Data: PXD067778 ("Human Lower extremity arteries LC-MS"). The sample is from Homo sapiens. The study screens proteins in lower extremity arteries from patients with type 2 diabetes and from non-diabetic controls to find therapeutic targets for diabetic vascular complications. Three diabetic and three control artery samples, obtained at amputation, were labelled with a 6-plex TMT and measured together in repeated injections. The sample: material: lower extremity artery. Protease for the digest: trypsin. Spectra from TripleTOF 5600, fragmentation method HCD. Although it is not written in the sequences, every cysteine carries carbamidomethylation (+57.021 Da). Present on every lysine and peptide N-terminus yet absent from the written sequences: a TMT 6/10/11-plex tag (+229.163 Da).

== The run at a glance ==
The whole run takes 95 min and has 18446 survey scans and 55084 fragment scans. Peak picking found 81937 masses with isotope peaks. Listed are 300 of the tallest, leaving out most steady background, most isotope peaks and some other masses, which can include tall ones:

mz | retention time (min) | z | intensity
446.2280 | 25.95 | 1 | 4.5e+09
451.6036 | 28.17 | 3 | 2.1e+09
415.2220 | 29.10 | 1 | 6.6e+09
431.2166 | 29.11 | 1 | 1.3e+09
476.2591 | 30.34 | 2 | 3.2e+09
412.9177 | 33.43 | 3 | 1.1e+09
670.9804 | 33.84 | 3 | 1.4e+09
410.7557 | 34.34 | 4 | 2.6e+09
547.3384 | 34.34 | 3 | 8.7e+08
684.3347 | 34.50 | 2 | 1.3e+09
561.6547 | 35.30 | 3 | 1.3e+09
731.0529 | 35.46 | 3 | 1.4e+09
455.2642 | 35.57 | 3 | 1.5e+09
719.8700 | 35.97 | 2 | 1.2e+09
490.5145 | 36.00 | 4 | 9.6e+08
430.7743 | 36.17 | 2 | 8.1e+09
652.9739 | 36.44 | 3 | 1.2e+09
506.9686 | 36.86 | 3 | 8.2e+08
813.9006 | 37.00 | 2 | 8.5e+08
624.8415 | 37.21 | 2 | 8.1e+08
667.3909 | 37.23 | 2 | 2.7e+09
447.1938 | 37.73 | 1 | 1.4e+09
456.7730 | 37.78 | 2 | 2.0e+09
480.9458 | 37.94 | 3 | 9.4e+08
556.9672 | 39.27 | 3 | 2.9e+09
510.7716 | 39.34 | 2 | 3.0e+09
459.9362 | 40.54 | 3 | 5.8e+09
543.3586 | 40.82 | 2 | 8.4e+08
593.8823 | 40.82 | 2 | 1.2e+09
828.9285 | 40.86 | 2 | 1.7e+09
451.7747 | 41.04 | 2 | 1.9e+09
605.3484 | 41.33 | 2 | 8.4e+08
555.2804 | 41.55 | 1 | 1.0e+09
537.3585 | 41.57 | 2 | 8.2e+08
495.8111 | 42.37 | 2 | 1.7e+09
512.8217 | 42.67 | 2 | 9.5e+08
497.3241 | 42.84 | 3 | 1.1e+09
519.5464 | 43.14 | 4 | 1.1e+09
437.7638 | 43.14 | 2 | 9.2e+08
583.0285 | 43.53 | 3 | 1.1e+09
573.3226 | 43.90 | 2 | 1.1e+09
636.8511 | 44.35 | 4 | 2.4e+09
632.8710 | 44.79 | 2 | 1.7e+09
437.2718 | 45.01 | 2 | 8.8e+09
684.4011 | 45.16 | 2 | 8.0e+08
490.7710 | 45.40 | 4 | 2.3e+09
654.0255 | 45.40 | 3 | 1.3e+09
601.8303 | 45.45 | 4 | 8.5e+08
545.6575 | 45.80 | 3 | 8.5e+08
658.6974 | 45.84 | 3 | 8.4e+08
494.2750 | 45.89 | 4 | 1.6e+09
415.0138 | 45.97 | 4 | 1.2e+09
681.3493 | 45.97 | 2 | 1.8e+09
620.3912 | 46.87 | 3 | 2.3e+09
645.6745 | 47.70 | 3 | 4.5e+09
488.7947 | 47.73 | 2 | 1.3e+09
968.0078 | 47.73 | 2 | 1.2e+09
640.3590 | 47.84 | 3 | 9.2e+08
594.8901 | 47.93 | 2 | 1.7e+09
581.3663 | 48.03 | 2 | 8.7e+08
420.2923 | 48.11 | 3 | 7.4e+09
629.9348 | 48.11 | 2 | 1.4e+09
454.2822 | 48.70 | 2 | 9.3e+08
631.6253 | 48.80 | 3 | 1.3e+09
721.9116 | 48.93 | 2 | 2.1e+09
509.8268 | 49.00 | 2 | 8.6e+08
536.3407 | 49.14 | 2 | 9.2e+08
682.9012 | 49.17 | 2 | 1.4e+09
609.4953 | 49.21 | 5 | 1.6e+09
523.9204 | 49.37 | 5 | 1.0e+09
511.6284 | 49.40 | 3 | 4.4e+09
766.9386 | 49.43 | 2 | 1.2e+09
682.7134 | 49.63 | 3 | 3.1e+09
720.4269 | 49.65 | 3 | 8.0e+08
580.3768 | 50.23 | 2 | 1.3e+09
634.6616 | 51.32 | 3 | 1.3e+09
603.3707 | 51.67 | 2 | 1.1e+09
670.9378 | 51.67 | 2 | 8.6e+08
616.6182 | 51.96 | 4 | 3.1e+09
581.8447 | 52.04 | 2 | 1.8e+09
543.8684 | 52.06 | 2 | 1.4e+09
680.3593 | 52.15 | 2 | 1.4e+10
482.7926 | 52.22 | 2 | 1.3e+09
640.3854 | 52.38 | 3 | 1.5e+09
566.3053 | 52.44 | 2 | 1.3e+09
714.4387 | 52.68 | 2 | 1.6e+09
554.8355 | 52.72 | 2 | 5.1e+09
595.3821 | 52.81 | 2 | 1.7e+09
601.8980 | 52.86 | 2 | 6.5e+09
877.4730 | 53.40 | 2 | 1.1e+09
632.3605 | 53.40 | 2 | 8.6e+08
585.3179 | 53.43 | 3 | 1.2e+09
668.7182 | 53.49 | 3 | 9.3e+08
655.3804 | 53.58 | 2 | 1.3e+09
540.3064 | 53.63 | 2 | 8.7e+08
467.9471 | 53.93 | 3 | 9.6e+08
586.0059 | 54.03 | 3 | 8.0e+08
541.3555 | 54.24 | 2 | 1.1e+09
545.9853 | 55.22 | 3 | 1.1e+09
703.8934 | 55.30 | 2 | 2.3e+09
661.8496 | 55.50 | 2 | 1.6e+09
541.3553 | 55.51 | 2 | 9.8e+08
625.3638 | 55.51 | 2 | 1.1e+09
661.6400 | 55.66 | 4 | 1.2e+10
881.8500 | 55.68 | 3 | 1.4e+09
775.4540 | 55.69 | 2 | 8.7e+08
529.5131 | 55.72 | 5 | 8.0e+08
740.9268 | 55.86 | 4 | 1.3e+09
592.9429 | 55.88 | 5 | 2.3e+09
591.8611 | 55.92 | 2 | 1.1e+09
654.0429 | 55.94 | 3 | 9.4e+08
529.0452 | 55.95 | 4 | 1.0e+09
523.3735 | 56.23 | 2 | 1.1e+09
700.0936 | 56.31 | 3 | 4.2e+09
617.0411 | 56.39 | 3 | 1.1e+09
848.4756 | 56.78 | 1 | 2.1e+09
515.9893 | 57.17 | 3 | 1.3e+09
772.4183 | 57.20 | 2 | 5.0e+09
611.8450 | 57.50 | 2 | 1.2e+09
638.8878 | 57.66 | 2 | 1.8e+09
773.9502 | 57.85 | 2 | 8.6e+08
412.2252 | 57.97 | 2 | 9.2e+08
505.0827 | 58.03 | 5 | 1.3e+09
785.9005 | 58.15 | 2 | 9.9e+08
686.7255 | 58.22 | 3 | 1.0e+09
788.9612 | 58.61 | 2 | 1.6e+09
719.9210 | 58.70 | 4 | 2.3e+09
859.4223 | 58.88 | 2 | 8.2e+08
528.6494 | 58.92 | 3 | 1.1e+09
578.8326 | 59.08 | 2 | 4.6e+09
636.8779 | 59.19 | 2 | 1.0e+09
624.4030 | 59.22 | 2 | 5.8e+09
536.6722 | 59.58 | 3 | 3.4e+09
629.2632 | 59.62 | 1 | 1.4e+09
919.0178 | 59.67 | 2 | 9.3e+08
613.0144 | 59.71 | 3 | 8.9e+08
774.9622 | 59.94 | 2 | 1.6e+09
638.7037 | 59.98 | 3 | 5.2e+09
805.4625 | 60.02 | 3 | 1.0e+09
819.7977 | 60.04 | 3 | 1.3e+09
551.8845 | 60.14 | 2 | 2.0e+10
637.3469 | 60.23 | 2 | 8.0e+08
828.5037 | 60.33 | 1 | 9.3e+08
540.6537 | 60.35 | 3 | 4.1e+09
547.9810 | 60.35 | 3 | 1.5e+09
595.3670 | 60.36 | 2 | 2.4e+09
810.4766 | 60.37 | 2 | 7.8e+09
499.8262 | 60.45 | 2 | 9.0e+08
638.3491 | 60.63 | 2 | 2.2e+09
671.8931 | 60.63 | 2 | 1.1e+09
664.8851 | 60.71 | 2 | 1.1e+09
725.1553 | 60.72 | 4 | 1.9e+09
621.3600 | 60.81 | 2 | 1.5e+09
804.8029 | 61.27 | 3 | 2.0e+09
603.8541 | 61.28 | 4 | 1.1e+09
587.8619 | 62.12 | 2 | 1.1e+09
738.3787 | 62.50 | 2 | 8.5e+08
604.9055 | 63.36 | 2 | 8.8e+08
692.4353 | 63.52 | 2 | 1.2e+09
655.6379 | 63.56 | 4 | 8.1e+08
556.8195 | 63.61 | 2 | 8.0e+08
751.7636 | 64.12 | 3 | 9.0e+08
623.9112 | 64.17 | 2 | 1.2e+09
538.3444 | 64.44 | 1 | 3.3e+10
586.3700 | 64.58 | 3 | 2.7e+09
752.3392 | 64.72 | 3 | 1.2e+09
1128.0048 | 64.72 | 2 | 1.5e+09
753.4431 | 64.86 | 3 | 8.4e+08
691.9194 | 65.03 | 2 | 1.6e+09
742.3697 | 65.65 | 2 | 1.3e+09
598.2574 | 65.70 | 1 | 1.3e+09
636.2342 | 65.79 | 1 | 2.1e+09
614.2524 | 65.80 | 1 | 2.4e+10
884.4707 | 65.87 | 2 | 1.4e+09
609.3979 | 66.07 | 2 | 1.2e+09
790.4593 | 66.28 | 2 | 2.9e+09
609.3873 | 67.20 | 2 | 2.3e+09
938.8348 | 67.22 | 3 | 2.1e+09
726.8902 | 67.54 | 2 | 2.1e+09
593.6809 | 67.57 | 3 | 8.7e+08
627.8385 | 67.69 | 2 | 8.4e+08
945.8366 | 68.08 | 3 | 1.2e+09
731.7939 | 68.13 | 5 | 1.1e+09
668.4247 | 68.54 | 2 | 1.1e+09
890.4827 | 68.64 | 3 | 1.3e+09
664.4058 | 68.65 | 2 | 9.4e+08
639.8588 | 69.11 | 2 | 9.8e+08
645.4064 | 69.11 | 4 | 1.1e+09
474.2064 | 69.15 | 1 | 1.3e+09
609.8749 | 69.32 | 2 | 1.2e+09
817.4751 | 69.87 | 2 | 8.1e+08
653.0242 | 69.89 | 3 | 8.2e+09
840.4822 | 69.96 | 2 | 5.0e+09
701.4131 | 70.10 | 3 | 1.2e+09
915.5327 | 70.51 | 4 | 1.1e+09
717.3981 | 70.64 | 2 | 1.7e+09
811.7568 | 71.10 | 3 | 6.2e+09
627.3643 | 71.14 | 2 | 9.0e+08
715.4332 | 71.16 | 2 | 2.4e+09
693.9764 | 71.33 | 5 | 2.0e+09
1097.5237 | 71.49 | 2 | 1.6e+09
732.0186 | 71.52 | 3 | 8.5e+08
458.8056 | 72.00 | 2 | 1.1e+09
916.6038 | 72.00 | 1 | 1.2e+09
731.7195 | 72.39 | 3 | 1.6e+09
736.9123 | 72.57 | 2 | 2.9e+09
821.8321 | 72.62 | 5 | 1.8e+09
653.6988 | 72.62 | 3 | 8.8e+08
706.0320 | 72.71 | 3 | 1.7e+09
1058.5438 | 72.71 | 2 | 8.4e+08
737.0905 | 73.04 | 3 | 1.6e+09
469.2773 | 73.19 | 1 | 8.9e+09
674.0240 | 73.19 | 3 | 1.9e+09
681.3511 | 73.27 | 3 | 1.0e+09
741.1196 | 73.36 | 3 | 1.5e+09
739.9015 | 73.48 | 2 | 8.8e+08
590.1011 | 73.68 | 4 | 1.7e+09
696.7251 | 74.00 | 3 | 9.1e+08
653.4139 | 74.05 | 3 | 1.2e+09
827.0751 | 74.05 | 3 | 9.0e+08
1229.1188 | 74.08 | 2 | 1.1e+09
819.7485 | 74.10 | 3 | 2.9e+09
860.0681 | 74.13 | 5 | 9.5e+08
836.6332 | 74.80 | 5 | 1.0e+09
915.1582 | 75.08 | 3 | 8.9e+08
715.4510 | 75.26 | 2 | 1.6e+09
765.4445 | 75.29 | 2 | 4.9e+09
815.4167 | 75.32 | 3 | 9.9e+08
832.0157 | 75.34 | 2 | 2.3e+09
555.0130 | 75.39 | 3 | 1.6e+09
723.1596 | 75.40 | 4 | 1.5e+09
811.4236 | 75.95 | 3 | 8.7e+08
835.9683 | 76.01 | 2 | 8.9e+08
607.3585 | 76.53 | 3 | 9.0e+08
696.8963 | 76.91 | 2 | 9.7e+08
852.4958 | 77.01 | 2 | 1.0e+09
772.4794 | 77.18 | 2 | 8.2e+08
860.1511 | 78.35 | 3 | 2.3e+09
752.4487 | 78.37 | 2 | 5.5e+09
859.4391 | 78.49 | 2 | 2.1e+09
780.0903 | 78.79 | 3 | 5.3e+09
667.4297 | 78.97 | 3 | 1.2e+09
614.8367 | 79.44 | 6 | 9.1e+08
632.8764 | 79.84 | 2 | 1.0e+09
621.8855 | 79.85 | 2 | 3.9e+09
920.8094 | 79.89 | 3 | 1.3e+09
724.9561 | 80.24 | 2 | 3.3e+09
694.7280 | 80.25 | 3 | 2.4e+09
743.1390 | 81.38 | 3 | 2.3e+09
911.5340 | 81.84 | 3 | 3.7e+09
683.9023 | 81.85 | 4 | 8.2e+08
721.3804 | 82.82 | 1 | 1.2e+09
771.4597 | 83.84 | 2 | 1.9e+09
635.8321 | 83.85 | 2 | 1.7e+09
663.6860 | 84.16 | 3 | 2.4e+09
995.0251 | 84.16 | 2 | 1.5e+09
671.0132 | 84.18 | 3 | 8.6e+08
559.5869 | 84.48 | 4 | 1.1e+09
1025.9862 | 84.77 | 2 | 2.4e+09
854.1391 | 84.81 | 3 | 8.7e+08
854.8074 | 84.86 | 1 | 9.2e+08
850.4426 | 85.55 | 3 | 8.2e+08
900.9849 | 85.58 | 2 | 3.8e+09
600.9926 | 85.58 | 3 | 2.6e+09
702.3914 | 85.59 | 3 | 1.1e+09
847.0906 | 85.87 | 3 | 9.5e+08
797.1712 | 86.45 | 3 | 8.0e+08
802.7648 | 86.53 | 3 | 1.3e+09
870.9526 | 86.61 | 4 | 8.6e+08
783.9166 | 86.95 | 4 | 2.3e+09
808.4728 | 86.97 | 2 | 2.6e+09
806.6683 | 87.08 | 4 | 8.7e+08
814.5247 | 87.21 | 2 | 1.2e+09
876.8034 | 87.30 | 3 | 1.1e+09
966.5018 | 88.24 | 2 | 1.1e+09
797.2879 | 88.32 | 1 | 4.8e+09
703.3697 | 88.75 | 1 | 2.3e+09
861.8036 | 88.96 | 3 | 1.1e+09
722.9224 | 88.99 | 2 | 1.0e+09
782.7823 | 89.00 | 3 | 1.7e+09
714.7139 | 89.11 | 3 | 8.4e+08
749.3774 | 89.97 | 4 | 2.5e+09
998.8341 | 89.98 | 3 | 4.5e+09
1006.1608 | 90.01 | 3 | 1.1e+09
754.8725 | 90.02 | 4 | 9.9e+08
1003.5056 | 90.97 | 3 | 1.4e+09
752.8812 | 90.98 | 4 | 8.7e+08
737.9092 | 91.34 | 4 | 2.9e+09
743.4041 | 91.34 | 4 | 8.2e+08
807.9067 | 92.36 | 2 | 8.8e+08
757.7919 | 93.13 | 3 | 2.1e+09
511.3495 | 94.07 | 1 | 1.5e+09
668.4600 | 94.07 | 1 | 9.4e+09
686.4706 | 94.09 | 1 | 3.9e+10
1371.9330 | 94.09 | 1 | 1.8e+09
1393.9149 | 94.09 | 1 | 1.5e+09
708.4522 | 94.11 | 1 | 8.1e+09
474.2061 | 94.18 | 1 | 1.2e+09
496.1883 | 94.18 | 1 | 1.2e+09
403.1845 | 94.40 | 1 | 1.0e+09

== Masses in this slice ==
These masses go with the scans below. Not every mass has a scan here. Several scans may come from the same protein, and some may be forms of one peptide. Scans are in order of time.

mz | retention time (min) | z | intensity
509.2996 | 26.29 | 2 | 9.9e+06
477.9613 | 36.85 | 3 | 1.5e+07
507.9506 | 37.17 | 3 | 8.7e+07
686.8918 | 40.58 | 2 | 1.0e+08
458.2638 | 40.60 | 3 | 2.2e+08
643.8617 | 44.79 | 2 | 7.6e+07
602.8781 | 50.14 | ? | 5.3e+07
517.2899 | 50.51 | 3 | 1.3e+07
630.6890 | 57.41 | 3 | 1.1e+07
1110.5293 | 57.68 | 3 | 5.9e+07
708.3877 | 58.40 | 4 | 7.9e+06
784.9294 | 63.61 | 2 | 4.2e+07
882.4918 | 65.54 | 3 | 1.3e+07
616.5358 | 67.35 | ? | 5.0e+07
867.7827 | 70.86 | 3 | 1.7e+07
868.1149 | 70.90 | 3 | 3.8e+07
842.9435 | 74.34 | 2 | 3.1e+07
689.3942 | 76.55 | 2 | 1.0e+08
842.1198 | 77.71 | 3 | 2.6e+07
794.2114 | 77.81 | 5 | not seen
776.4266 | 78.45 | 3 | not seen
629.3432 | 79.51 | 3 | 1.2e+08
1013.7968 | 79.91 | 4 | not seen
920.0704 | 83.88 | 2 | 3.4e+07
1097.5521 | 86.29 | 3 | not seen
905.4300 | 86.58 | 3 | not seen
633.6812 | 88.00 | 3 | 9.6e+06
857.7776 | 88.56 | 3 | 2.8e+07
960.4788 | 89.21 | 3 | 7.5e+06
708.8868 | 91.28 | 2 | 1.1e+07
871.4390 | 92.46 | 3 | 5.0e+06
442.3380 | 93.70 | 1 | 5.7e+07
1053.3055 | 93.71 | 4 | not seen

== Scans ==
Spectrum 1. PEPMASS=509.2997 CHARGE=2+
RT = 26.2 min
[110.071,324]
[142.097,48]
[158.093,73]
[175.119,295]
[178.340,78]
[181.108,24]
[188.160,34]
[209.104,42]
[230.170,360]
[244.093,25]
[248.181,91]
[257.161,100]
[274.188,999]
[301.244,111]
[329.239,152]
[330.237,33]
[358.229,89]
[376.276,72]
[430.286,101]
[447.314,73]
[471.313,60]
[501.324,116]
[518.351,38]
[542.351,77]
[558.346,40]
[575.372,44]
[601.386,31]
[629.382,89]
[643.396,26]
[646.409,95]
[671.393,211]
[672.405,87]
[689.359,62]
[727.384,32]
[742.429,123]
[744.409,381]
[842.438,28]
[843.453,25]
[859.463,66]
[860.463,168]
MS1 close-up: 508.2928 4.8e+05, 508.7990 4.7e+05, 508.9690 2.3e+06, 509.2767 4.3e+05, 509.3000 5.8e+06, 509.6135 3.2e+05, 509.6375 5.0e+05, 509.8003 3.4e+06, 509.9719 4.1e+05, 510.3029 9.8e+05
Matched peaks: {"y1-NH3": 158.093, "y1": 175.119, "cleaved tag": 230.170, "QD internal": 244.093, "y2-NH3": 257.161, "y2": 274.188, "a1": 301.244, "b1": 329.239, "b2": 430.286, "b3": 501.324, "a4": 601.386, "b4": 629.382, "y6": 689.359, "b5-NH3": 727.384, "b5": 744.409}
Candidate: VTAQDVR
Posterior probability: 0.99
Not ruled out: nothing close

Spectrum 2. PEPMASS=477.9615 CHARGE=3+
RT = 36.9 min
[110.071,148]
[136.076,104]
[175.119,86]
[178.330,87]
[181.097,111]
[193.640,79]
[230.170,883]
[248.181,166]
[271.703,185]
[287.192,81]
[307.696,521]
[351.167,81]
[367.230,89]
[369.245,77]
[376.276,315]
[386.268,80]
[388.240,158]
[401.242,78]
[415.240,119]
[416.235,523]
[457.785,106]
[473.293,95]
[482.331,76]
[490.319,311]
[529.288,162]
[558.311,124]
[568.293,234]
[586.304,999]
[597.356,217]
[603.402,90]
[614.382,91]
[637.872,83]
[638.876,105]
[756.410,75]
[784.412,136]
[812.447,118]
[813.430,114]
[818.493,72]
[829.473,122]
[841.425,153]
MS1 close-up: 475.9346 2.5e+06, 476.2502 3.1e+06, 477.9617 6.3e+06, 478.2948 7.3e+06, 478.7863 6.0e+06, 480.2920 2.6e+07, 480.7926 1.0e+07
Matched peaks: {"b1 2+": 193.640, "cleaved tag": 230.170, "b3 2+": 307.696, "y1": 376.276, "b1": 386.268, "b5 2+": 415.240, "y2-NH3": 473.293, "b2-NH3": 482.331, "y2": 490.319, "b3-NH3": 597.356, "y3": 603.402, "b3": 614.382, "b5-NH3": 812.447, "y5": 818.493, "b5": 829.473}
Candidate: RIDTNLNK
Posterior probability: 0.99
Not ruled out: nothing close

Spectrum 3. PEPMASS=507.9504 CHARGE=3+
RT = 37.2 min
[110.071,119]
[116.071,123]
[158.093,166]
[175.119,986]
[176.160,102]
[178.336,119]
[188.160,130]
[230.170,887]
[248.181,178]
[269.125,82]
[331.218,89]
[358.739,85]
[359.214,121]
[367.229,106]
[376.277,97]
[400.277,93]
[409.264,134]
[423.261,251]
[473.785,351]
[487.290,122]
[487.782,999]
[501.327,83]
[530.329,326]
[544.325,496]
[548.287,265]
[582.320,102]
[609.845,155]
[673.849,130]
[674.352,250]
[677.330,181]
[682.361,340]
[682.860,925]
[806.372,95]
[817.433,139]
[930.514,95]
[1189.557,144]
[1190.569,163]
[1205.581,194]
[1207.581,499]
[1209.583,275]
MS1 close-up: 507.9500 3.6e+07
Matched peaks: {"y1-NH3": 158.093, "y1": 175.119, "cleaved tag": 230.170, "a1": 331.218, "b2 2+": 358.739, "b1": 359.214, "b3 2+": 423.261, "b4 2+": 487.782, "b5 2+": 544.325, "y4": 548.287, "y7 2+": 582.320, "b6 2+": 609.845, "y5": 677.330, "y6": 806.372}
Candidate: EKEELMER
Posterior probability: 0.99
Not ruled out: nothing close

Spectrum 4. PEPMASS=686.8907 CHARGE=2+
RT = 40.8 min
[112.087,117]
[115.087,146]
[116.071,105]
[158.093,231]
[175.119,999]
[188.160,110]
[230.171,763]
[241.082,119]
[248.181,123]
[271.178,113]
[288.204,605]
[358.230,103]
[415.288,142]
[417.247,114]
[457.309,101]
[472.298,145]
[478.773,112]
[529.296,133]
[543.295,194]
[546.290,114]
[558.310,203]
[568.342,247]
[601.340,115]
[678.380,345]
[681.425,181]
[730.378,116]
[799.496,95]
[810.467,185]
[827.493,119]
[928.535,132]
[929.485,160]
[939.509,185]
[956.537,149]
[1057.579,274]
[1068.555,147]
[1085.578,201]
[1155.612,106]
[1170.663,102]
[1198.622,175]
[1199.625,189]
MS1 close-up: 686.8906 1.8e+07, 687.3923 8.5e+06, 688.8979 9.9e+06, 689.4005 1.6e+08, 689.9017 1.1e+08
Matched peaks: {"Imm-R-NH3": 112.087, "y1-NH3": 158.093, "y1": 175.119, "cleaved tag": 230.171, "y2-NH3": 271.178, "y2": 288.204, "y3": 417.247, "b2": 457.309, "b6 2+": 478.773, "b7 2+": 543.295, "y4": 546.290, "b3-NH3": 568.342, "precursor-NH3 2+": 678.380, "b4-NH3": 681.425, "a5": 799.496, "b5-NH3": 810.467, "b5": 827.493, "b6-NH3": 939.509, "b6": 956.537, "a7": 1057.579, "b7-NH3": 1068.555, "b7": 1085.578}
Candidate: ARQLEEELR
Posterior probability: 0.99
Not ruled out: nothing close

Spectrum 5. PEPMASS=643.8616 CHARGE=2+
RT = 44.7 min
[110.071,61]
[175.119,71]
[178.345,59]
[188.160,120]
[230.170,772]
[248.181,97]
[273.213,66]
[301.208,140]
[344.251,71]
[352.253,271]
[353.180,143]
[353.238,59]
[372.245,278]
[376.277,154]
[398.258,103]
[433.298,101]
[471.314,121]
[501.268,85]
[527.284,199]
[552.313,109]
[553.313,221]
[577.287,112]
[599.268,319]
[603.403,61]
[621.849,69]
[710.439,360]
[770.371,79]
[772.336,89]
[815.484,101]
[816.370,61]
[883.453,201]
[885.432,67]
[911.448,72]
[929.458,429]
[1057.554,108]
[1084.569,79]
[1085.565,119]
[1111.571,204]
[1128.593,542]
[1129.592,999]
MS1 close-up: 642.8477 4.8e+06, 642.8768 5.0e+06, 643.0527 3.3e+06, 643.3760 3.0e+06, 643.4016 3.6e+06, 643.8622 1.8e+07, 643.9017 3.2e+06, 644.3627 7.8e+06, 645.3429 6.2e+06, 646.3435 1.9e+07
Matched peaks: nothing assigned
Candidate: no reliable match

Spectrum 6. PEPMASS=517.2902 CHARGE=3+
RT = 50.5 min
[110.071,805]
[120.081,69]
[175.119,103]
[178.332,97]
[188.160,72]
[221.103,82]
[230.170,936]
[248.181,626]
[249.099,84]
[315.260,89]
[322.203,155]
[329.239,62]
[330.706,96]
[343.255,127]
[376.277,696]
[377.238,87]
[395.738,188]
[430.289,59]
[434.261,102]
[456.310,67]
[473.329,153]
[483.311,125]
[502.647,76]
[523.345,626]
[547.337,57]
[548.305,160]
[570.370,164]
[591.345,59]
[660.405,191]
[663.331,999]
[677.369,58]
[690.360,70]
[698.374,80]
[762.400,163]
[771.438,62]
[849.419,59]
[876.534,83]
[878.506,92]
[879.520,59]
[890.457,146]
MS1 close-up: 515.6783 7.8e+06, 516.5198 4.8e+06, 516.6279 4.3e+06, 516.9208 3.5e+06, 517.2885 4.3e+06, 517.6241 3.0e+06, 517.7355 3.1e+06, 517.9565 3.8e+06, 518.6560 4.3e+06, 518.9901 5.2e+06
Matched peaks: {"Imm-H": 110.071, "Imm-F": 120.081, "cleaved tag": 230.170, "y3 2+": 330.706, "y1": 376.277, "b1": 377.238, "b2": 434.261, "y2": 523.345, "b3": 548.305, "y3": 660.405, "b4": 663.331, "b5": 762.400, "y4-NH3": 771.438, "b6": 890.457}
Candidate: FGNDVQHFK
Posterior probability: 0.99
Not ruled out: nothing close

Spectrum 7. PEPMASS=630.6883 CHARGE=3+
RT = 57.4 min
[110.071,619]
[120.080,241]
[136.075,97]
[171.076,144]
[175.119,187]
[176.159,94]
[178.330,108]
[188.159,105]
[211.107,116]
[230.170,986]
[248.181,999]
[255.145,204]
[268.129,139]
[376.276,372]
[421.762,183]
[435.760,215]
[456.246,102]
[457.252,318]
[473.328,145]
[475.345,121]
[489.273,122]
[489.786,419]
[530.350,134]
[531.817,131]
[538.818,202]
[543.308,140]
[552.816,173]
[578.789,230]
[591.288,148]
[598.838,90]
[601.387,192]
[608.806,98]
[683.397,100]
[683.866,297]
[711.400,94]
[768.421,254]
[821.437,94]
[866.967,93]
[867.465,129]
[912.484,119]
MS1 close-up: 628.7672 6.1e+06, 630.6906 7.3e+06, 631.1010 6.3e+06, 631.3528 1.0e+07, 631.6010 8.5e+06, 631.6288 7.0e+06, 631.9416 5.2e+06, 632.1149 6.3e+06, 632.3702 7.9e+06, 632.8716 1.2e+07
Matched peaks: {"Imm-F": 120.080, "y1": 175.119, "cleaved tag": 230.170, "y2-NH3": 255.145, "y4": 457.252, "b4 2+": 489.786, "y10 2+": 578.789, "y8": 912.484}
Candidate: FKEDLLNN(+0.98)GQPR
Posterior probability: 0.40
Not ruled out: nothing close

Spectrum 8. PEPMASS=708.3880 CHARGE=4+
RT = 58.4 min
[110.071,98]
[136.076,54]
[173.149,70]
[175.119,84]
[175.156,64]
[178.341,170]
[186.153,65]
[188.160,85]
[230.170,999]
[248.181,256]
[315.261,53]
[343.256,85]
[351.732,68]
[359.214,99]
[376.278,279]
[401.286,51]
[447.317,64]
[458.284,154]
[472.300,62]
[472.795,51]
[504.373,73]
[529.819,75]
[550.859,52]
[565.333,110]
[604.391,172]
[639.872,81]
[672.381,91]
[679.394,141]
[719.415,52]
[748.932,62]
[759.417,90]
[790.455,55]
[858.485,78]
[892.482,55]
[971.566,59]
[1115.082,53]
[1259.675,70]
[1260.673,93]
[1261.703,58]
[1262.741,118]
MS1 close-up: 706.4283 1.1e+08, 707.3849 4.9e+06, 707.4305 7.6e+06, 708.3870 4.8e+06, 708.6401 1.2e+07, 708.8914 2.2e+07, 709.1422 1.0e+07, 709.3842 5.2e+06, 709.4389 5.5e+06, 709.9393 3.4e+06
Matched peaks: {"y1": 175.119, "cleaved tag": 230.170, "y5 2+": 359.214, "y10 2+": 672.381}
Candidate: TLWTVLDAIDQ(+0.98)MWLPVVRTWR with an M+1 precursor
Posterior probability: 0.35
Not ruled out: TLWTVLDAIDQMWLPVVRTWR with an M+2 precursor, probability 0.05
Either deamidation, or the instrument picked a heavier isotope.

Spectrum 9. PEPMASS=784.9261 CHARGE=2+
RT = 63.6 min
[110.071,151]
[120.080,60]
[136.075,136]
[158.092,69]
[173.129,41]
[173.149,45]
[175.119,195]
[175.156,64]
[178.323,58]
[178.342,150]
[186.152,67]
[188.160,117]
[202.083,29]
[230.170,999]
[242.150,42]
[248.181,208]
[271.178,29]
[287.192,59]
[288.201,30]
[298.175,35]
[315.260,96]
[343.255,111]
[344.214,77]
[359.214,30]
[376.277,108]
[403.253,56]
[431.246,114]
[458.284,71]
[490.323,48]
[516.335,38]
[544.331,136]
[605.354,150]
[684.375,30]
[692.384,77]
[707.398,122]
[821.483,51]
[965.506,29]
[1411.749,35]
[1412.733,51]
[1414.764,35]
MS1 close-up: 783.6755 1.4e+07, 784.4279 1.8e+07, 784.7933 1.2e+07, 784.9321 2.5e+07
Matched peaks: {"Imm-F": 120.080, "cleaved tag": 230.170, "a1": 315.260, "b1": 343.255, "y1": 376.277, "b2": 490.323, "b3": 605.354, "b4": 692.384, "b6": 965.506}
Candidate: LFDSICNNK
Posterior probability: 0.75
Not ruled out: NSLYLQMNSLR with an M+1 precursor, probability 0.05
Another sequence also explains some of the peaks.

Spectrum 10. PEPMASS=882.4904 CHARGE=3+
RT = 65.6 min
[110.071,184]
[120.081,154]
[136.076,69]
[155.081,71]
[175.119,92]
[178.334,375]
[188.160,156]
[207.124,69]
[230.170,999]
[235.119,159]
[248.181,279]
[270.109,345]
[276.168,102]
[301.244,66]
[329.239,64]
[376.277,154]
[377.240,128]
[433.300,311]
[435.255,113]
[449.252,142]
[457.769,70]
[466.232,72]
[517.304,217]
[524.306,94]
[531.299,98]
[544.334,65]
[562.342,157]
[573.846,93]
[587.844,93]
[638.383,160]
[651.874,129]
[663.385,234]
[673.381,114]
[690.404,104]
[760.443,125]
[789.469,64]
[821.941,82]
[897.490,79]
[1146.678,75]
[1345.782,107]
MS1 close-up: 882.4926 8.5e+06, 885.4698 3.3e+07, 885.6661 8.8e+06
Matched peaks: {"Imm-H": 110.071, "Imm-F": 120.081, "PG internal": 155.081, "PH-CO internal": 207.124, "cleaved tag": 230.170, "PH internal": 235.119, "PGD internal": 270.109, "y1": 376.277, "b1": 377.240, "y2": 433.300, "b5-NH3 2+": 449.252, "b5 2+": 457.769, "b2": 524.306, "b6 2+": 531.299, "y3-H2O": 544.334, "y3": 562.342, "b7 2+": 587.844, "b8 2+": 651.874, "b3-NH3": 663.385, "y4-NH3": 673.381, "y4": 690.404, "b4-NH3": 760.443, "y5": 789.469, "b12 2+": 821.941, "b5-NH3": 897.490}
Candidate: FFRPHFLQAPGDLTVQEGK
Posterior probability: 0.99
Not ruled out: nothing close

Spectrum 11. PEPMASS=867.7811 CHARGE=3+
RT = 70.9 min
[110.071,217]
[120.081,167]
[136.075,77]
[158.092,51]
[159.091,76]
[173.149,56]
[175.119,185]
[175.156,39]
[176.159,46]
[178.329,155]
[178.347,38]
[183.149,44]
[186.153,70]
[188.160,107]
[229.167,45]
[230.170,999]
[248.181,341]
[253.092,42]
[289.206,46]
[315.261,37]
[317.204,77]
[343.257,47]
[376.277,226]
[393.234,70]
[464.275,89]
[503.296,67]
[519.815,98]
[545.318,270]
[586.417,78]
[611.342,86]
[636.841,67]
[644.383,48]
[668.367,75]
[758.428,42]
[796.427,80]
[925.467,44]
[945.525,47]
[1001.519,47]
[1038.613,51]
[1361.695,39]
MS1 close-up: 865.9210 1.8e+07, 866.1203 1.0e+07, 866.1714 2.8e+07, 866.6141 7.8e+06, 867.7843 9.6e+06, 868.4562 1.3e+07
Matched peaks: {"Imm-F": 120.081, "Imm-Y": 136.075, "y1-NH3": 158.092, "Imm-W": 159.091, "y1": 175.119, "cleaved tag": 230.170, "a1": 289.206, "b1": 317.204, "b3": 545.318, "b4": 644.383, "b5": 758.428, "b7": 1001.519}
Candidate: SLDVNQDSELKFNEYWR
Posterior probability: 0.90
Not ruled out: nothing close

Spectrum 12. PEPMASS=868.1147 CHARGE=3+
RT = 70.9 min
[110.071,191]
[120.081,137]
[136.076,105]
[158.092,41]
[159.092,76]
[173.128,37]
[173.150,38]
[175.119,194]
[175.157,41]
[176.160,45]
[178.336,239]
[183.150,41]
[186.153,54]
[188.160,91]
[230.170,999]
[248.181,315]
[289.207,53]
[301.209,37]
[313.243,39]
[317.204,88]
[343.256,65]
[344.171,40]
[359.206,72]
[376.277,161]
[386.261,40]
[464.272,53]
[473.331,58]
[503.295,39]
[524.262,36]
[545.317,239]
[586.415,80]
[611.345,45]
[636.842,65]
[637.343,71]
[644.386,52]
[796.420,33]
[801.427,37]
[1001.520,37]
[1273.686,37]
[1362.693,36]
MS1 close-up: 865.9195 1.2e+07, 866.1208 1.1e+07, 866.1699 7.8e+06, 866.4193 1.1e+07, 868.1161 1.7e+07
Against scan 11, the neutral mass is about 1.00 Da heavier. The peaks in common include that scan's b1, b3, b4, b7 and y1.
Matched peaks: {"Imm-F": 120.081, "Imm-Y": 136.076, "y1-NH3": 158.092, "Imm-W": 159.092, "y1": 175.119, "cleaved tag": 230.170, "a1": 289.207, "b1": 317.204, "y2-NH3": 344.171, "y3": 524.262, "b3": 545.317, "y7 2+": 636.842, "y7 2+ isotope": 637.343, "b4": 644.386, "y10 2+": 801.427, "b7": 1001.520}
Candidate: SLDVNQDSELKFN(+0.98)EYWR
Posterior probability: 0.60
Not ruled out: SLDVNQDSELKFNEYWR with an M+1 precursor, probability 0.10
Either deamidation, or the instrument picked a heavier isotope.

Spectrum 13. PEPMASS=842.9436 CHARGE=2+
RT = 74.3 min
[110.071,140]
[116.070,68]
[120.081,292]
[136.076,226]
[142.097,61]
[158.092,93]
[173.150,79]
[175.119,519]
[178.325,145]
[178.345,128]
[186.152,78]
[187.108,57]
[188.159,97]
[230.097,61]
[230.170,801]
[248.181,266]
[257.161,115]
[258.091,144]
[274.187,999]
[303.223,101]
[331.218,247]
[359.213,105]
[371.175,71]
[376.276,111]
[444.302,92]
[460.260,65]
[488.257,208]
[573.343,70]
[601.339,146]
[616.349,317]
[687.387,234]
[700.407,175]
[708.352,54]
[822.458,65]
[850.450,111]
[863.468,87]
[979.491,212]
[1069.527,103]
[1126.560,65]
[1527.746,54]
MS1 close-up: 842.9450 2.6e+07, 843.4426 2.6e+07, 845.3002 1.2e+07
Matched peaks: {"Imm-F": 120.081, "Imm-Y": 136.076, "y1-NH3": 158.092, "y1": 175.119, "cleaved tag": 230.170, "y2-NH3": 257.161, "y2": 274.187, "a1": 303.223, "b1": 331.218, "b2": 444.302, "b4": 616.349, "b5": 687.387, "a6": 822.458, "b6": 850.450, "b7": 979.491, "y9": 1069.527, "b8": 1126.560}
Candidate: TLGDAYEFAVDVR
Posterior probability: 0.99
Not ruled out: nothing close

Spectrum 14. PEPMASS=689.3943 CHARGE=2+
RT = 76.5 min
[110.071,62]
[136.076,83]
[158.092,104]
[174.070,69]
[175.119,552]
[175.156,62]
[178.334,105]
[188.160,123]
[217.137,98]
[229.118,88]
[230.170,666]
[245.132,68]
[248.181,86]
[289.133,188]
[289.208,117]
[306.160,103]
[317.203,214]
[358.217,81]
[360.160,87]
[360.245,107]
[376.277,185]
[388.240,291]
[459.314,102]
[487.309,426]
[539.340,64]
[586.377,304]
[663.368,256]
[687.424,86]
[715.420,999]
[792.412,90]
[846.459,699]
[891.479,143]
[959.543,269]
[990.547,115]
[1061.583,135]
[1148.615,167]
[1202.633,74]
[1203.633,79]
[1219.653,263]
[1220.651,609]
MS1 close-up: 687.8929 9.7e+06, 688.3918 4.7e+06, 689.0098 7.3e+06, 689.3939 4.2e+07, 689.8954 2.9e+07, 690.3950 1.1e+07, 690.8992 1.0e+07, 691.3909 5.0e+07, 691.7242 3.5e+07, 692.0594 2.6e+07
Matched peaks: {"y1-NH3": 158.092, "y1": 175.119, "ML-CO internal": 217.137, "VE internal": 229.118, "cleaved tag": 230.170, "ML internal": 245.132, "y2-NH3": 289.133, "a1": 289.208, "y2": 306.160, "b1": 317.203, "MLI internal": 358.217, "VEM internal": 360.160, "a2": 360.245, "b2": 388.240, "a3": 459.314, "b3": 487.309, "b4": 586.377, "y5": 663.368, "a5": 687.424, "b5": 715.420, "y6": 792.412, "b6": 846.459, "y7": 891.479, "b7": 959.543, "y8": 990.547, "y9": 1061.583}
Candidate: SAVVEMLIMR
Posterior probability: 0.99
Not ruled out: nothing close

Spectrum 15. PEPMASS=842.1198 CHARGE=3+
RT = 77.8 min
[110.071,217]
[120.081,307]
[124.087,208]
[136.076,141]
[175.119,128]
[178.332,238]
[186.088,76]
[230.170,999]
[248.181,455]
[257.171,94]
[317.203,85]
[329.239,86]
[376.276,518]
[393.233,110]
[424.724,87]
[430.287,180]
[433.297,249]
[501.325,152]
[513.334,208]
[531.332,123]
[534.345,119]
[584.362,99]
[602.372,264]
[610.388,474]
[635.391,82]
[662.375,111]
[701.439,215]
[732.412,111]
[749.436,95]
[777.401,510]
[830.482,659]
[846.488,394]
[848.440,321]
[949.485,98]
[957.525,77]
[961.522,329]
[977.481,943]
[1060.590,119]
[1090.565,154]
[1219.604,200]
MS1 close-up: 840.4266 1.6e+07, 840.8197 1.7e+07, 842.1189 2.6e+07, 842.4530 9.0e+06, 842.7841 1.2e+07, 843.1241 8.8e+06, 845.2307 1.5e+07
Matched peaks: {"Imm-F": 120.081, "cleaved tag": 230.170, "b1": 329.239, "y1": 376.276, "b2": 430.287, "y2": 433.297, "b3": 531.332, "y3": 534.345, "y4": 635.391, "b4": 662.375, "y5-NH3": 732.412, "y5": 749.436, "b5": 777.401, "y6": 846.488, "b6": 848.440, "a7": 949.485, "y7-NH3": 957.525, "b7": 977.481, "b8": 1090.565, "b9": 1219.604}
Candidate: VTTMDAELEFAIQPNTTGK
Posterior probability: 0.99
Not ruled out: nothing close

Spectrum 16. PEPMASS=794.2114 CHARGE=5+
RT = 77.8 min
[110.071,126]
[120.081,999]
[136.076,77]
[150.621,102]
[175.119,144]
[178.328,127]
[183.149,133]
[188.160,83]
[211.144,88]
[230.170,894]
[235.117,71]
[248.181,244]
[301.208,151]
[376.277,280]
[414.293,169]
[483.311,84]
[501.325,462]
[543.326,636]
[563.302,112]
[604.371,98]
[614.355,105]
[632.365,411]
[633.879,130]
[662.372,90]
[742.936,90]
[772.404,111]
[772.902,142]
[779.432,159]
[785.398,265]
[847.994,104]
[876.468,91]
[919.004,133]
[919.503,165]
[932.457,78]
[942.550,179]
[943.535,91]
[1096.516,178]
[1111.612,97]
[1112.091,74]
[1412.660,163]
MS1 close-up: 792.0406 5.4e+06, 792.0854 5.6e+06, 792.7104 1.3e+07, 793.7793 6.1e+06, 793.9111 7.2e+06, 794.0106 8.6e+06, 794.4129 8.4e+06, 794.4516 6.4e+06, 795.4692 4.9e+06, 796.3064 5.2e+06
Matched peaks: {"Imm-H": 110.071, "Imm-F": 120.081, "PL-CO internal": 183.149, "PL internal": 211.144, "cleaved tag": 230.170, "b1": 301.208, "y1": 376.277, "b2": 414.293, "b3-H2O": 483.311, "b3": 501.325, "a4": 604.371, "b4-H2O": 614.355, "b4": 632.365, "y11 2+": 633.879, "y13 2+": 742.936, "b5": 779.432, "y15 2+": 847.994, "y8": 942.550, "b8": 1096.516}
Candidate: ALSMFSDDFGSFMRPHSEPLAFPARPGGAGNIK with an M+1 precursor
Posterior probability: 0.90
Not ruled out: nothing close

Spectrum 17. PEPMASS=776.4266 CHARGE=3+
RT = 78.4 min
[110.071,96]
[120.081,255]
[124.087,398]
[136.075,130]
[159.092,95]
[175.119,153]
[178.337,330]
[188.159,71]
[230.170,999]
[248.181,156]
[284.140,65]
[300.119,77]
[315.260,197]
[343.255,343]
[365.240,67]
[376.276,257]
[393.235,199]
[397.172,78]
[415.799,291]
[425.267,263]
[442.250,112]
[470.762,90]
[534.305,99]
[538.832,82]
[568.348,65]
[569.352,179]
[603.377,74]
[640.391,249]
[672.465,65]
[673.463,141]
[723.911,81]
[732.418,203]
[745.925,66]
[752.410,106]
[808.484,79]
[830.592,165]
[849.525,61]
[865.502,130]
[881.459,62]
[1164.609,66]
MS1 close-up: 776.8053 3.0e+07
Matched peaks: {"Imm-F": 120.081, "Imm-Y": 136.075, "Imm-W": 159.092, "y1": 175.119, "cleaved tag": 230.170, "b3 2+": 425.267, "y4": 534.305, "b5 2+": 538.832, "b8 2+": 723.911, "y6": 752.410, "b3": 849.525, "y7": 881.459}
Candidate: KFDLNSPWEAFPVYR
Posterior probability: 0.90
Not ruled out: nothing close

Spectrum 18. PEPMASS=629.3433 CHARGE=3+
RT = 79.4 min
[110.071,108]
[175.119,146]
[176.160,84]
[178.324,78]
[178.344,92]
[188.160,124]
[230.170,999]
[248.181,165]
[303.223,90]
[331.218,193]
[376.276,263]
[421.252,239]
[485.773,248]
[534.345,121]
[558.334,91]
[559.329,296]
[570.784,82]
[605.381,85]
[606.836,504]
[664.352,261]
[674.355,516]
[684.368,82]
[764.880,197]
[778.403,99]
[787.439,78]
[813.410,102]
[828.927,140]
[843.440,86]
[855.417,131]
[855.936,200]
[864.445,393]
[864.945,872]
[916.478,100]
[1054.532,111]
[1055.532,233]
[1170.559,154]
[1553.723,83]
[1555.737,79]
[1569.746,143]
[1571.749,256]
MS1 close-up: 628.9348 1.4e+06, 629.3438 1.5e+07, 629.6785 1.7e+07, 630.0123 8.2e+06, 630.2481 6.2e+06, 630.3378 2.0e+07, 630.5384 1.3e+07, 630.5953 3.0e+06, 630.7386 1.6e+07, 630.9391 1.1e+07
Matched peaks: {"cleaved tag": 230.170, "a1": 303.223, "b1": 331.218, "y1": 376.276, "y7 2+": 485.773, "y3": 534.345, "b3": 559.329, "y4": 605.381, "y9 2+": 606.836, "y10 2+": 664.352, "b4": 674.355, "y12 2+": 778.403, "b5": 787.439, "b6": 916.478}
Candidate: TIDDLEETLASAK, carrying a sodium ion in place of a proton (+21.982 Da) at an undetermined site
Posterior probability: 0.90
Not ruled out: nothing close

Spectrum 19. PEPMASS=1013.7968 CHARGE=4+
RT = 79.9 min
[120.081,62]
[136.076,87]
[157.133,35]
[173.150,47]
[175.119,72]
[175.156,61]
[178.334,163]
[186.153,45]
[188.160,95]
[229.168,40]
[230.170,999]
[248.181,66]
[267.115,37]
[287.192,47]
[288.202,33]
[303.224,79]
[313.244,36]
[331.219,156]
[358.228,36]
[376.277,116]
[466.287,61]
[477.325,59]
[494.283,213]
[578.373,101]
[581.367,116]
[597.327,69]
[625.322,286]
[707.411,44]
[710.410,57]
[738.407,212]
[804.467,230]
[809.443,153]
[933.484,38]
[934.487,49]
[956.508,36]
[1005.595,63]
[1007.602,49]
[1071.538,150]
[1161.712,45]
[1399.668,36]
Matched peaks: {"Imm-F": 120.081, "Imm-Y": 136.076, "cleaved tag": 230.170, "a1": 303.224, "b1": 331.219, "y1": 376.277, "a2": 466.287, "y2": 477.325, "b2": 494.283, "y3": 578.373, "y6 2+": 581.367, "a3": 597.327, "b3": 625.322, "y4": 707.411, "a4": 710.410, "b4": 738.407, "y5": 804.467, "b5": 809.443, "b12-H2O 2+": 934.487, "b6": 956.508, "b7": 1071.538, "y6": 1161.712, "b10": 1399.668}
Candidate: TYMLAFDVNDEKNWGLSVYADKPETTK
Posterior probability: 0.99
Not ruled out: nothing close

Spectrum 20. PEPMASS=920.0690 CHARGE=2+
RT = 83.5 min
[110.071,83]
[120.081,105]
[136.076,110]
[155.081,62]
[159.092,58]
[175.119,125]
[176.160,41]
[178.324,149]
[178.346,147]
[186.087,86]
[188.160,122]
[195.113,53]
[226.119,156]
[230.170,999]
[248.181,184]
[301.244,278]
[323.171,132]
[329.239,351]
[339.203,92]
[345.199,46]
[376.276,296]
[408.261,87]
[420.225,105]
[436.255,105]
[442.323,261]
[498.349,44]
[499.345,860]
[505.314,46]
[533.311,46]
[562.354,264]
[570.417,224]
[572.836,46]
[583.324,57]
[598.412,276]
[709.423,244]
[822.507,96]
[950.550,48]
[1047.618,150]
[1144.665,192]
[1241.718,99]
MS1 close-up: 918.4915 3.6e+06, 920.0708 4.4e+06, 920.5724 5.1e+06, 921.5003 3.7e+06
Matched peaks: {"Imm-F": 120.081, "Imm-W": 159.092, "PP internal": 195.113, "PQ internal": 226.119, "cleaved tag": 230.170, "a1": 301.244, "PPQ internal": 323.171, "b1": 329.239, "PQI internal": 339.203, "y1": 376.276, "PPPQ internal": 420.225, "PPQI internal": 436.255, "b2": 442.323, "b3": 499.345, "PPPQI internal": 533.311, "y2": 562.354, "a4": 570.417, "y7 2+": 572.836, "PPQIF internal": 583.324, "b4": 598.412, "y3": 709.423, "y4": 822.507, "y6": 1047.618, "y7": 1144.665, "y8": 1241.718}
Candidate: VLGVPPPQIFWK
Posterior probability: 0.99
Not ruled out: nothing close

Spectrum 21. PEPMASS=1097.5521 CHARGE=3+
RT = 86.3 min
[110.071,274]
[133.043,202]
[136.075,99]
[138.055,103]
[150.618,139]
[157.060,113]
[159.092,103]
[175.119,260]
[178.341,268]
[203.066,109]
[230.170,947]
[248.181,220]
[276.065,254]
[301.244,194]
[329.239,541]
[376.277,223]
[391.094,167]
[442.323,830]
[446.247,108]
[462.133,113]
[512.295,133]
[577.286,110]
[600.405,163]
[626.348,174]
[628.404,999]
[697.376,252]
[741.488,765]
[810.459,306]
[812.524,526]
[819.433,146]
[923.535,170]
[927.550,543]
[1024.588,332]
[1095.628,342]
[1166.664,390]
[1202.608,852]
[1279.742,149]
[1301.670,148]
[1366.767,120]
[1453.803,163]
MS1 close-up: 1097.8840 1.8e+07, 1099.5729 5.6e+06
Matched peaks: {"Imm-H": 110.071, "Imm-C(cam)": 133.043, "Imm-W": 159.092, "y1": 175.119, "SD internal": 203.066, "cleaved tag": 230.170, "DC internal": 276.065, "a1": 301.244, "b1": 329.239, "DCD internal": 391.094, "b2": 442.323, "y4": 512.295, "a3": 600.405, "b3": 628.404, "y6": 697.376, "b4": 741.488, "y7": 810.459, "b5": 812.524, "y8": 923.535, "b6": 927.550, "y9": 1024.588, "y10": 1095.628, "y11": 1166.664, "b8": 1202.608, "y12": 1279.742, "b9": 1301.670, "y13": 1366.767, "y14": 1453.803}
Candidate: VLWLADCDVSDSSCSSLAATLLANHSLR
Posterior probability: 0.99
Not ruled out: nothing close

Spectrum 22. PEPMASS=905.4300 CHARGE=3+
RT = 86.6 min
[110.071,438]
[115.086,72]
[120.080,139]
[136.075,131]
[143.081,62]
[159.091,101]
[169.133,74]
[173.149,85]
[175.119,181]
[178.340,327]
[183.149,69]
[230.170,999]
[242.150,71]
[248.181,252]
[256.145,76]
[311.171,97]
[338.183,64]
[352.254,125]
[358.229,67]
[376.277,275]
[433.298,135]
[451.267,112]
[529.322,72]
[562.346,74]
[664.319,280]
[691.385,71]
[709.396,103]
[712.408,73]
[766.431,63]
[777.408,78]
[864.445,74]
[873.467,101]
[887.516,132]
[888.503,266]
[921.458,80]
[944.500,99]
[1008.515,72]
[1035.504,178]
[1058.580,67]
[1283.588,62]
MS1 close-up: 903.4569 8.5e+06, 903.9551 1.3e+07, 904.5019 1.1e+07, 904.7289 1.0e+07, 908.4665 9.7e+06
Matched peaks: {"Imm-F": 120.080, "Imm-Y": 136.075, "Imm-W": 159.091, "y1": 175.119, "cleaved tag": 230.170, "y2": 338.183, "y3": 451.267, "b4": 664.319, "b5": 777.408, "b6": 864.445, "b7": 921.458, "y8": 1008.515, "b8": 1035.504, "y10": 1283.588}
Candidate: DGFDISGNPWICDQNLSDLYR
Posterior probability: 0.99
Not ruled out: nothing close

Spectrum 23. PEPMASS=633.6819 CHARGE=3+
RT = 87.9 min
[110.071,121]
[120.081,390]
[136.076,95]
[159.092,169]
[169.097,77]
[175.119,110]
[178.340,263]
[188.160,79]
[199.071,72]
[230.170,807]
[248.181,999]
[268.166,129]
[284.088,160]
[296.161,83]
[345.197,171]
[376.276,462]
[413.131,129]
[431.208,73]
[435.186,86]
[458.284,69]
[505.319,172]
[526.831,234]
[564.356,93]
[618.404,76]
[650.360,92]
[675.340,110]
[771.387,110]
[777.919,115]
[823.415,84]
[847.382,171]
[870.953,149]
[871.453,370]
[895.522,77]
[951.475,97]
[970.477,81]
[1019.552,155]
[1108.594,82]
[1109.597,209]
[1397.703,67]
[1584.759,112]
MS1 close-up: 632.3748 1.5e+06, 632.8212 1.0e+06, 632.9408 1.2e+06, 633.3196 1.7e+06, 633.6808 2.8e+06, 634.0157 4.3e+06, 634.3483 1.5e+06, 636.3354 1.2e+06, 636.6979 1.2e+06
Matched peaks: nothing assigned
Candidate: unassigned

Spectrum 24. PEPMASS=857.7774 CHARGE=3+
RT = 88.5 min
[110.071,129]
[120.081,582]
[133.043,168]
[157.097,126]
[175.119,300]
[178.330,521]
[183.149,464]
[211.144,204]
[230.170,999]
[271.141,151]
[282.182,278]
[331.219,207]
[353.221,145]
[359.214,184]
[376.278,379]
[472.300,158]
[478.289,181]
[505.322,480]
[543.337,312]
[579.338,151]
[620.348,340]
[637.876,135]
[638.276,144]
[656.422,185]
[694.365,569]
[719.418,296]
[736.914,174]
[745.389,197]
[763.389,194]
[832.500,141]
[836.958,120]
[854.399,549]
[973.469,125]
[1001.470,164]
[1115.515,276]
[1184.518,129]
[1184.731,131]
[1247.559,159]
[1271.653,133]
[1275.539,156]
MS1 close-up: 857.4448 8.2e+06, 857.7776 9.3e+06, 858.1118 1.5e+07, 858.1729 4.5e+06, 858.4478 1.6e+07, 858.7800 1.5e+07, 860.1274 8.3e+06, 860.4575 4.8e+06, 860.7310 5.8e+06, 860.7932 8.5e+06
Matched peaks: nothing assigned
Candidate: unidentified

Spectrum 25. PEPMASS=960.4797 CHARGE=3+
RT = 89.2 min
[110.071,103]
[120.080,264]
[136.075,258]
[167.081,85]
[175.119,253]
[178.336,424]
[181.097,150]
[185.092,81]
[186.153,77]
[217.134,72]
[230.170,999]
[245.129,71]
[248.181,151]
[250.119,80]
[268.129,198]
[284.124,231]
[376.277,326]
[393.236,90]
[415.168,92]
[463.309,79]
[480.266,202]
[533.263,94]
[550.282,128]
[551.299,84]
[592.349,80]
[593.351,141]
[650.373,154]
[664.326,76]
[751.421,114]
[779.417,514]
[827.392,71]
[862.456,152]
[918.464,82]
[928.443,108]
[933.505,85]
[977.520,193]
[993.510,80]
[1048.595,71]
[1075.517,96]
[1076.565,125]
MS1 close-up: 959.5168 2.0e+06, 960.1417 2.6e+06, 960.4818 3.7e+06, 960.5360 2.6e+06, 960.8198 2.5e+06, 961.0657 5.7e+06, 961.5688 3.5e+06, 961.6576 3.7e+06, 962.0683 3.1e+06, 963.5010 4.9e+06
Matched peaks: {"Imm-F": 120.080, "Imm-Y": 136.075, "PS-H2O internal": 167.081, "y1": 175.119, "PS internal": 185.092, "PF-CO internal": 217.134, "cleaved tag": 230.170, "PF internal": 245.129, "GEP internal": 284.124, "b1": 393.236, "b2": 480.266, "y4-NH3": 533.263, "y4": 550.282, "b3": 593.351, "b4": 650.373, "y5": 664.326, "a5": 751.421, "b5": 779.417, "y6": 827.392, "y7": 928.443, "b7": 977.520, "y8": 1075.517}
Candidate: YSIGEPTVPSTLAEEFTYNPFMR with an M+1 precursor
Posterior probability: 0.99
Not ruled out: nothing close

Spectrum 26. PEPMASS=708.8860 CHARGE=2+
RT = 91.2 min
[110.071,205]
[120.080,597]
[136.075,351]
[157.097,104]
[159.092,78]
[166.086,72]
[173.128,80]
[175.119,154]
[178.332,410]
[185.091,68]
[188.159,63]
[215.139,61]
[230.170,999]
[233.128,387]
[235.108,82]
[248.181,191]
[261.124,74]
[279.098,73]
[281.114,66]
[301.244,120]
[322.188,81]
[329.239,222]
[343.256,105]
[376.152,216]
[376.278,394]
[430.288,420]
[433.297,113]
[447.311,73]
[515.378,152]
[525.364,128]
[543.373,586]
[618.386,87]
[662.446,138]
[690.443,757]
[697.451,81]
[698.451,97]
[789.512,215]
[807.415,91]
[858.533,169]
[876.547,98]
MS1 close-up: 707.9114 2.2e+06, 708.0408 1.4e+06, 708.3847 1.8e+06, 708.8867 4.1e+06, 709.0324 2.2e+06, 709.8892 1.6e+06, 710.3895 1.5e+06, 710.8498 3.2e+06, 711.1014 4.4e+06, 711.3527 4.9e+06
Matched peaks: {"Imm-F": 120.080, "Imm-Y": 136.075, "SP-CO internal": 157.097, "y1": 166.086, "SP internal": 185.091, "TI internal": 215.139, "cleaved tag": 230.170, "PY-CO internal": 233.128, "PY internal": 261.124, "YD internal": 279.098, "y2": 281.114, "a1": 301.244, "b1": 329.239, "PYD internal": 376.152, "b2": 430.288, "a3": 515.378, "b3-H2O": 525.364, "b3": 543.373, "a4": 662.446, "b4": 690.443, "b5": 789.512, "b6-H2O": 858.533, "b6": 876.547}
Candidate: VTIFVSPYDF
Posterior probability: 0.99
Not ruled out: nothing close

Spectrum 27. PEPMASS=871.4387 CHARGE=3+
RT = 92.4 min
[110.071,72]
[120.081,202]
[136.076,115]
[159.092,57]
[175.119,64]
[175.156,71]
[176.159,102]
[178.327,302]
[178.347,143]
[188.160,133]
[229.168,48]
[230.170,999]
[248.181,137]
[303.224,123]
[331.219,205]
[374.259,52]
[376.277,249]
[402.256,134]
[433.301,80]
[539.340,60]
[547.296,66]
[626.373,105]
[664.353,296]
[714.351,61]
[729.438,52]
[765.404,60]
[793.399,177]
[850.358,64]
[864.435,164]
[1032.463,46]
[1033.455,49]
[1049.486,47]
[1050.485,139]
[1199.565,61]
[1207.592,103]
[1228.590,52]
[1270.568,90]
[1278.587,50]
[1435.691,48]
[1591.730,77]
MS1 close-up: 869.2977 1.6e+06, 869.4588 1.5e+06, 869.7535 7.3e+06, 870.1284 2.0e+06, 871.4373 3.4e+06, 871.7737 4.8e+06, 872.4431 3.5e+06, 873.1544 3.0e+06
Matched peaks: {"Imm-F": 120.081, "Imm-Y": 136.076, "cleaved tag": 230.170, "a1": 303.224, "b1": 331.219, "a2": 374.259, "y1": 376.277, "b2": 402.256, "y2": 539.340, "y3": 626.373, "b4": 664.353, "a5": 765.404, "b5": 793.399, "b6": 864.435}
Candidate: TAFDEAIAELDTLSEESYK with a sodium ion in place of a proton (+21.982 Da) (unlocalised)
Posterior probability: 0.90
Not ruled out: nothing close

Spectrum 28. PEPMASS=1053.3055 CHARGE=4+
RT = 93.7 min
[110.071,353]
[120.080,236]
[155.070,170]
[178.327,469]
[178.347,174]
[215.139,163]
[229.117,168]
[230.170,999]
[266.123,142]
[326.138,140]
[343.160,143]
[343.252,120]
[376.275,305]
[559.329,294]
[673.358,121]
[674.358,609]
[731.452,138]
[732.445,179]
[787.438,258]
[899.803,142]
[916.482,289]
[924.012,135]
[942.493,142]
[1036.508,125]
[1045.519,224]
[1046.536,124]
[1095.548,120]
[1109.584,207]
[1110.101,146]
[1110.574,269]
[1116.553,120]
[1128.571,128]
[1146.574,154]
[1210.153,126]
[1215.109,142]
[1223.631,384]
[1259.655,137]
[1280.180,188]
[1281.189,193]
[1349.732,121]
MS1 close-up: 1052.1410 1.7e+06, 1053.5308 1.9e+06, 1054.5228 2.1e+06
Against scan 18, the neutral mass is about 2324.18 Da heavier. The peaks in common include scan 18's b3, b4, b5 and b6.
Matched peaks: {"Imm-H": 110.071, "TL internal": 215.139, "y2-NH3": 229.117, "cleaved tag": 230.170, "HQ internal": 266.123, "y3-NH3": 343.160, "b3": 559.329, "b4": 674.358, "b5": 787.438, "b6": 916.482, "b7": 1045.519, "b16 2+": 1109.584, "b8-H2O": 1128.571, "b8": 1146.574, "b18-NH3 2+": 1215.109, "b18 2+": 1223.631, "b9": 1259.655, "b19 2+": 1280.180}
Candidate: TIDDLEETLASAKEENVEIHQTLDQTLLELNNL
Posterior probability: 0.90
Not ruled out: nothing close

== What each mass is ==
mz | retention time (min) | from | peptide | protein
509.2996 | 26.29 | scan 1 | VTAQDVR | MSN
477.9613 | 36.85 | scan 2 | RIDTNLNK | SDHB
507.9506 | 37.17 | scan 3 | EKEELMER | MSN (or a close relative)
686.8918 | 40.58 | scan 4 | ARQLEEELR | TPM2 (or a close relative)
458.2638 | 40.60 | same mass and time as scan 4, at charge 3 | ARQLEEELR | TPM2 (or a close relative)
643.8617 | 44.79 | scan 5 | not assigned | -
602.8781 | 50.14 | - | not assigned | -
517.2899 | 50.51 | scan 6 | FGNDVQHFK | GRB2
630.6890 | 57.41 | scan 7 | FKEDLLNN(+0.98)GQPR (only a guess) | PALLD, if the peptide is right
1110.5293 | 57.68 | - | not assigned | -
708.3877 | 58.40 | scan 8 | TLWTVLDAIDQ(+0.98)MWLPVVRTWR with an M+1 precursor (only a guess) | PGAM1 (or a close relative), if the peptide is right
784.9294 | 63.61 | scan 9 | LFDSICNNK (uncertain) | GNAI2 (or a close relative), if the peptide is right
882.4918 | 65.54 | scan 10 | FFRPHFLQAPGDLTVQEGK | PALLD
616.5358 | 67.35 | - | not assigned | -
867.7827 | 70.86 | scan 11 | SLDVNQDSELKFNEYWR | S100A13
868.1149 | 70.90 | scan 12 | SLDVNQDSELKFN(+0.98)EYWR (uncertain) | S100A13, if the peptide is right
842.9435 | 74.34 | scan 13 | TLGDAYEFAVDVR | HSPB7
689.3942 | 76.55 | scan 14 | SAVVEMLIMR | ILK
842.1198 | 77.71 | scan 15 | VTTMDAELEFAIQPNTTGK | MSN (or a close relative)
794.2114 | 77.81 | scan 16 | ALSMFSDDFGSFMRPHSEPLAFPARPGGAGNIK with an M+1 precursor | HSPB7
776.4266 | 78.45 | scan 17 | KFDLNSPWEAFPVYR | NDUFS3
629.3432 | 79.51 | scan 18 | TIDDLEETLASAK plus a sodium ion in place of a proton (+21.982 Da), site not determined | TPM2 (or a close relative)
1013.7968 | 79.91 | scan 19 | TYMLAFDVNDEKNWGLSVYADKPETTK | ORM1
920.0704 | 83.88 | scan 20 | VLGVPPPQIFWK | PALLD
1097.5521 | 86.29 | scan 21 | VLWLADCDVSDSSCSSLAATLLANHSLR | RNH1
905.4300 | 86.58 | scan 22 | DGFDISGNPWICDQNLSDLYR | LRG1
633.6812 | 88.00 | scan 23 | not assigned | -
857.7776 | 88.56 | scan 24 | not assigned | -
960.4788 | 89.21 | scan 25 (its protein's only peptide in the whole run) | YSIGEPTVPSTLAEEFTYNPFMR with an M+1 precursor | HAGH (rests on one peptide)
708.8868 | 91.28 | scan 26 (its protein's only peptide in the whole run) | VTIFVSPYDF | FBLN7 (rests on one peptide)
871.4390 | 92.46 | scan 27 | TAFDEAIAELDTLSEESYK + a sodium ion in place of a proton (+21.982 Da) (site open) | YWHAZ
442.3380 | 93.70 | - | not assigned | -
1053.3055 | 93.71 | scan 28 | TIDDLEETLASAKEENVEIHQTLDQTLLELNNL | TPM2 (or a close relative)

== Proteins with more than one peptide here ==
- Scans 1, 3 and 15: 3 peptides of Moesin (MSN, P26038). These scans cover residues 9-27, 65-71 and 343-350 of its 577 residues. 2 of the peptides could also come from a close relative.
- Scans 4, 18 and 28: 3 peptides of Isoform 2 of Tropomyosin beta chain (TPM2, P07951-2). These scans cover residues 190-198 and 252-284 of its 284 residues. Each could also come from a close relative.
- Scans 10 and 20: 2 peptides of Palladin (PALLD, Q8WX93). These scans cover residues 1132-1150 and 1257-1268 of its 1383 residues. Scan 7 may belong here too.
- Scans 13 and 16: 2 peptides of Heat shock protein beta-7 (HSPB7, Q9UBY9). These scans cover residues 44-89 of its 170 residues.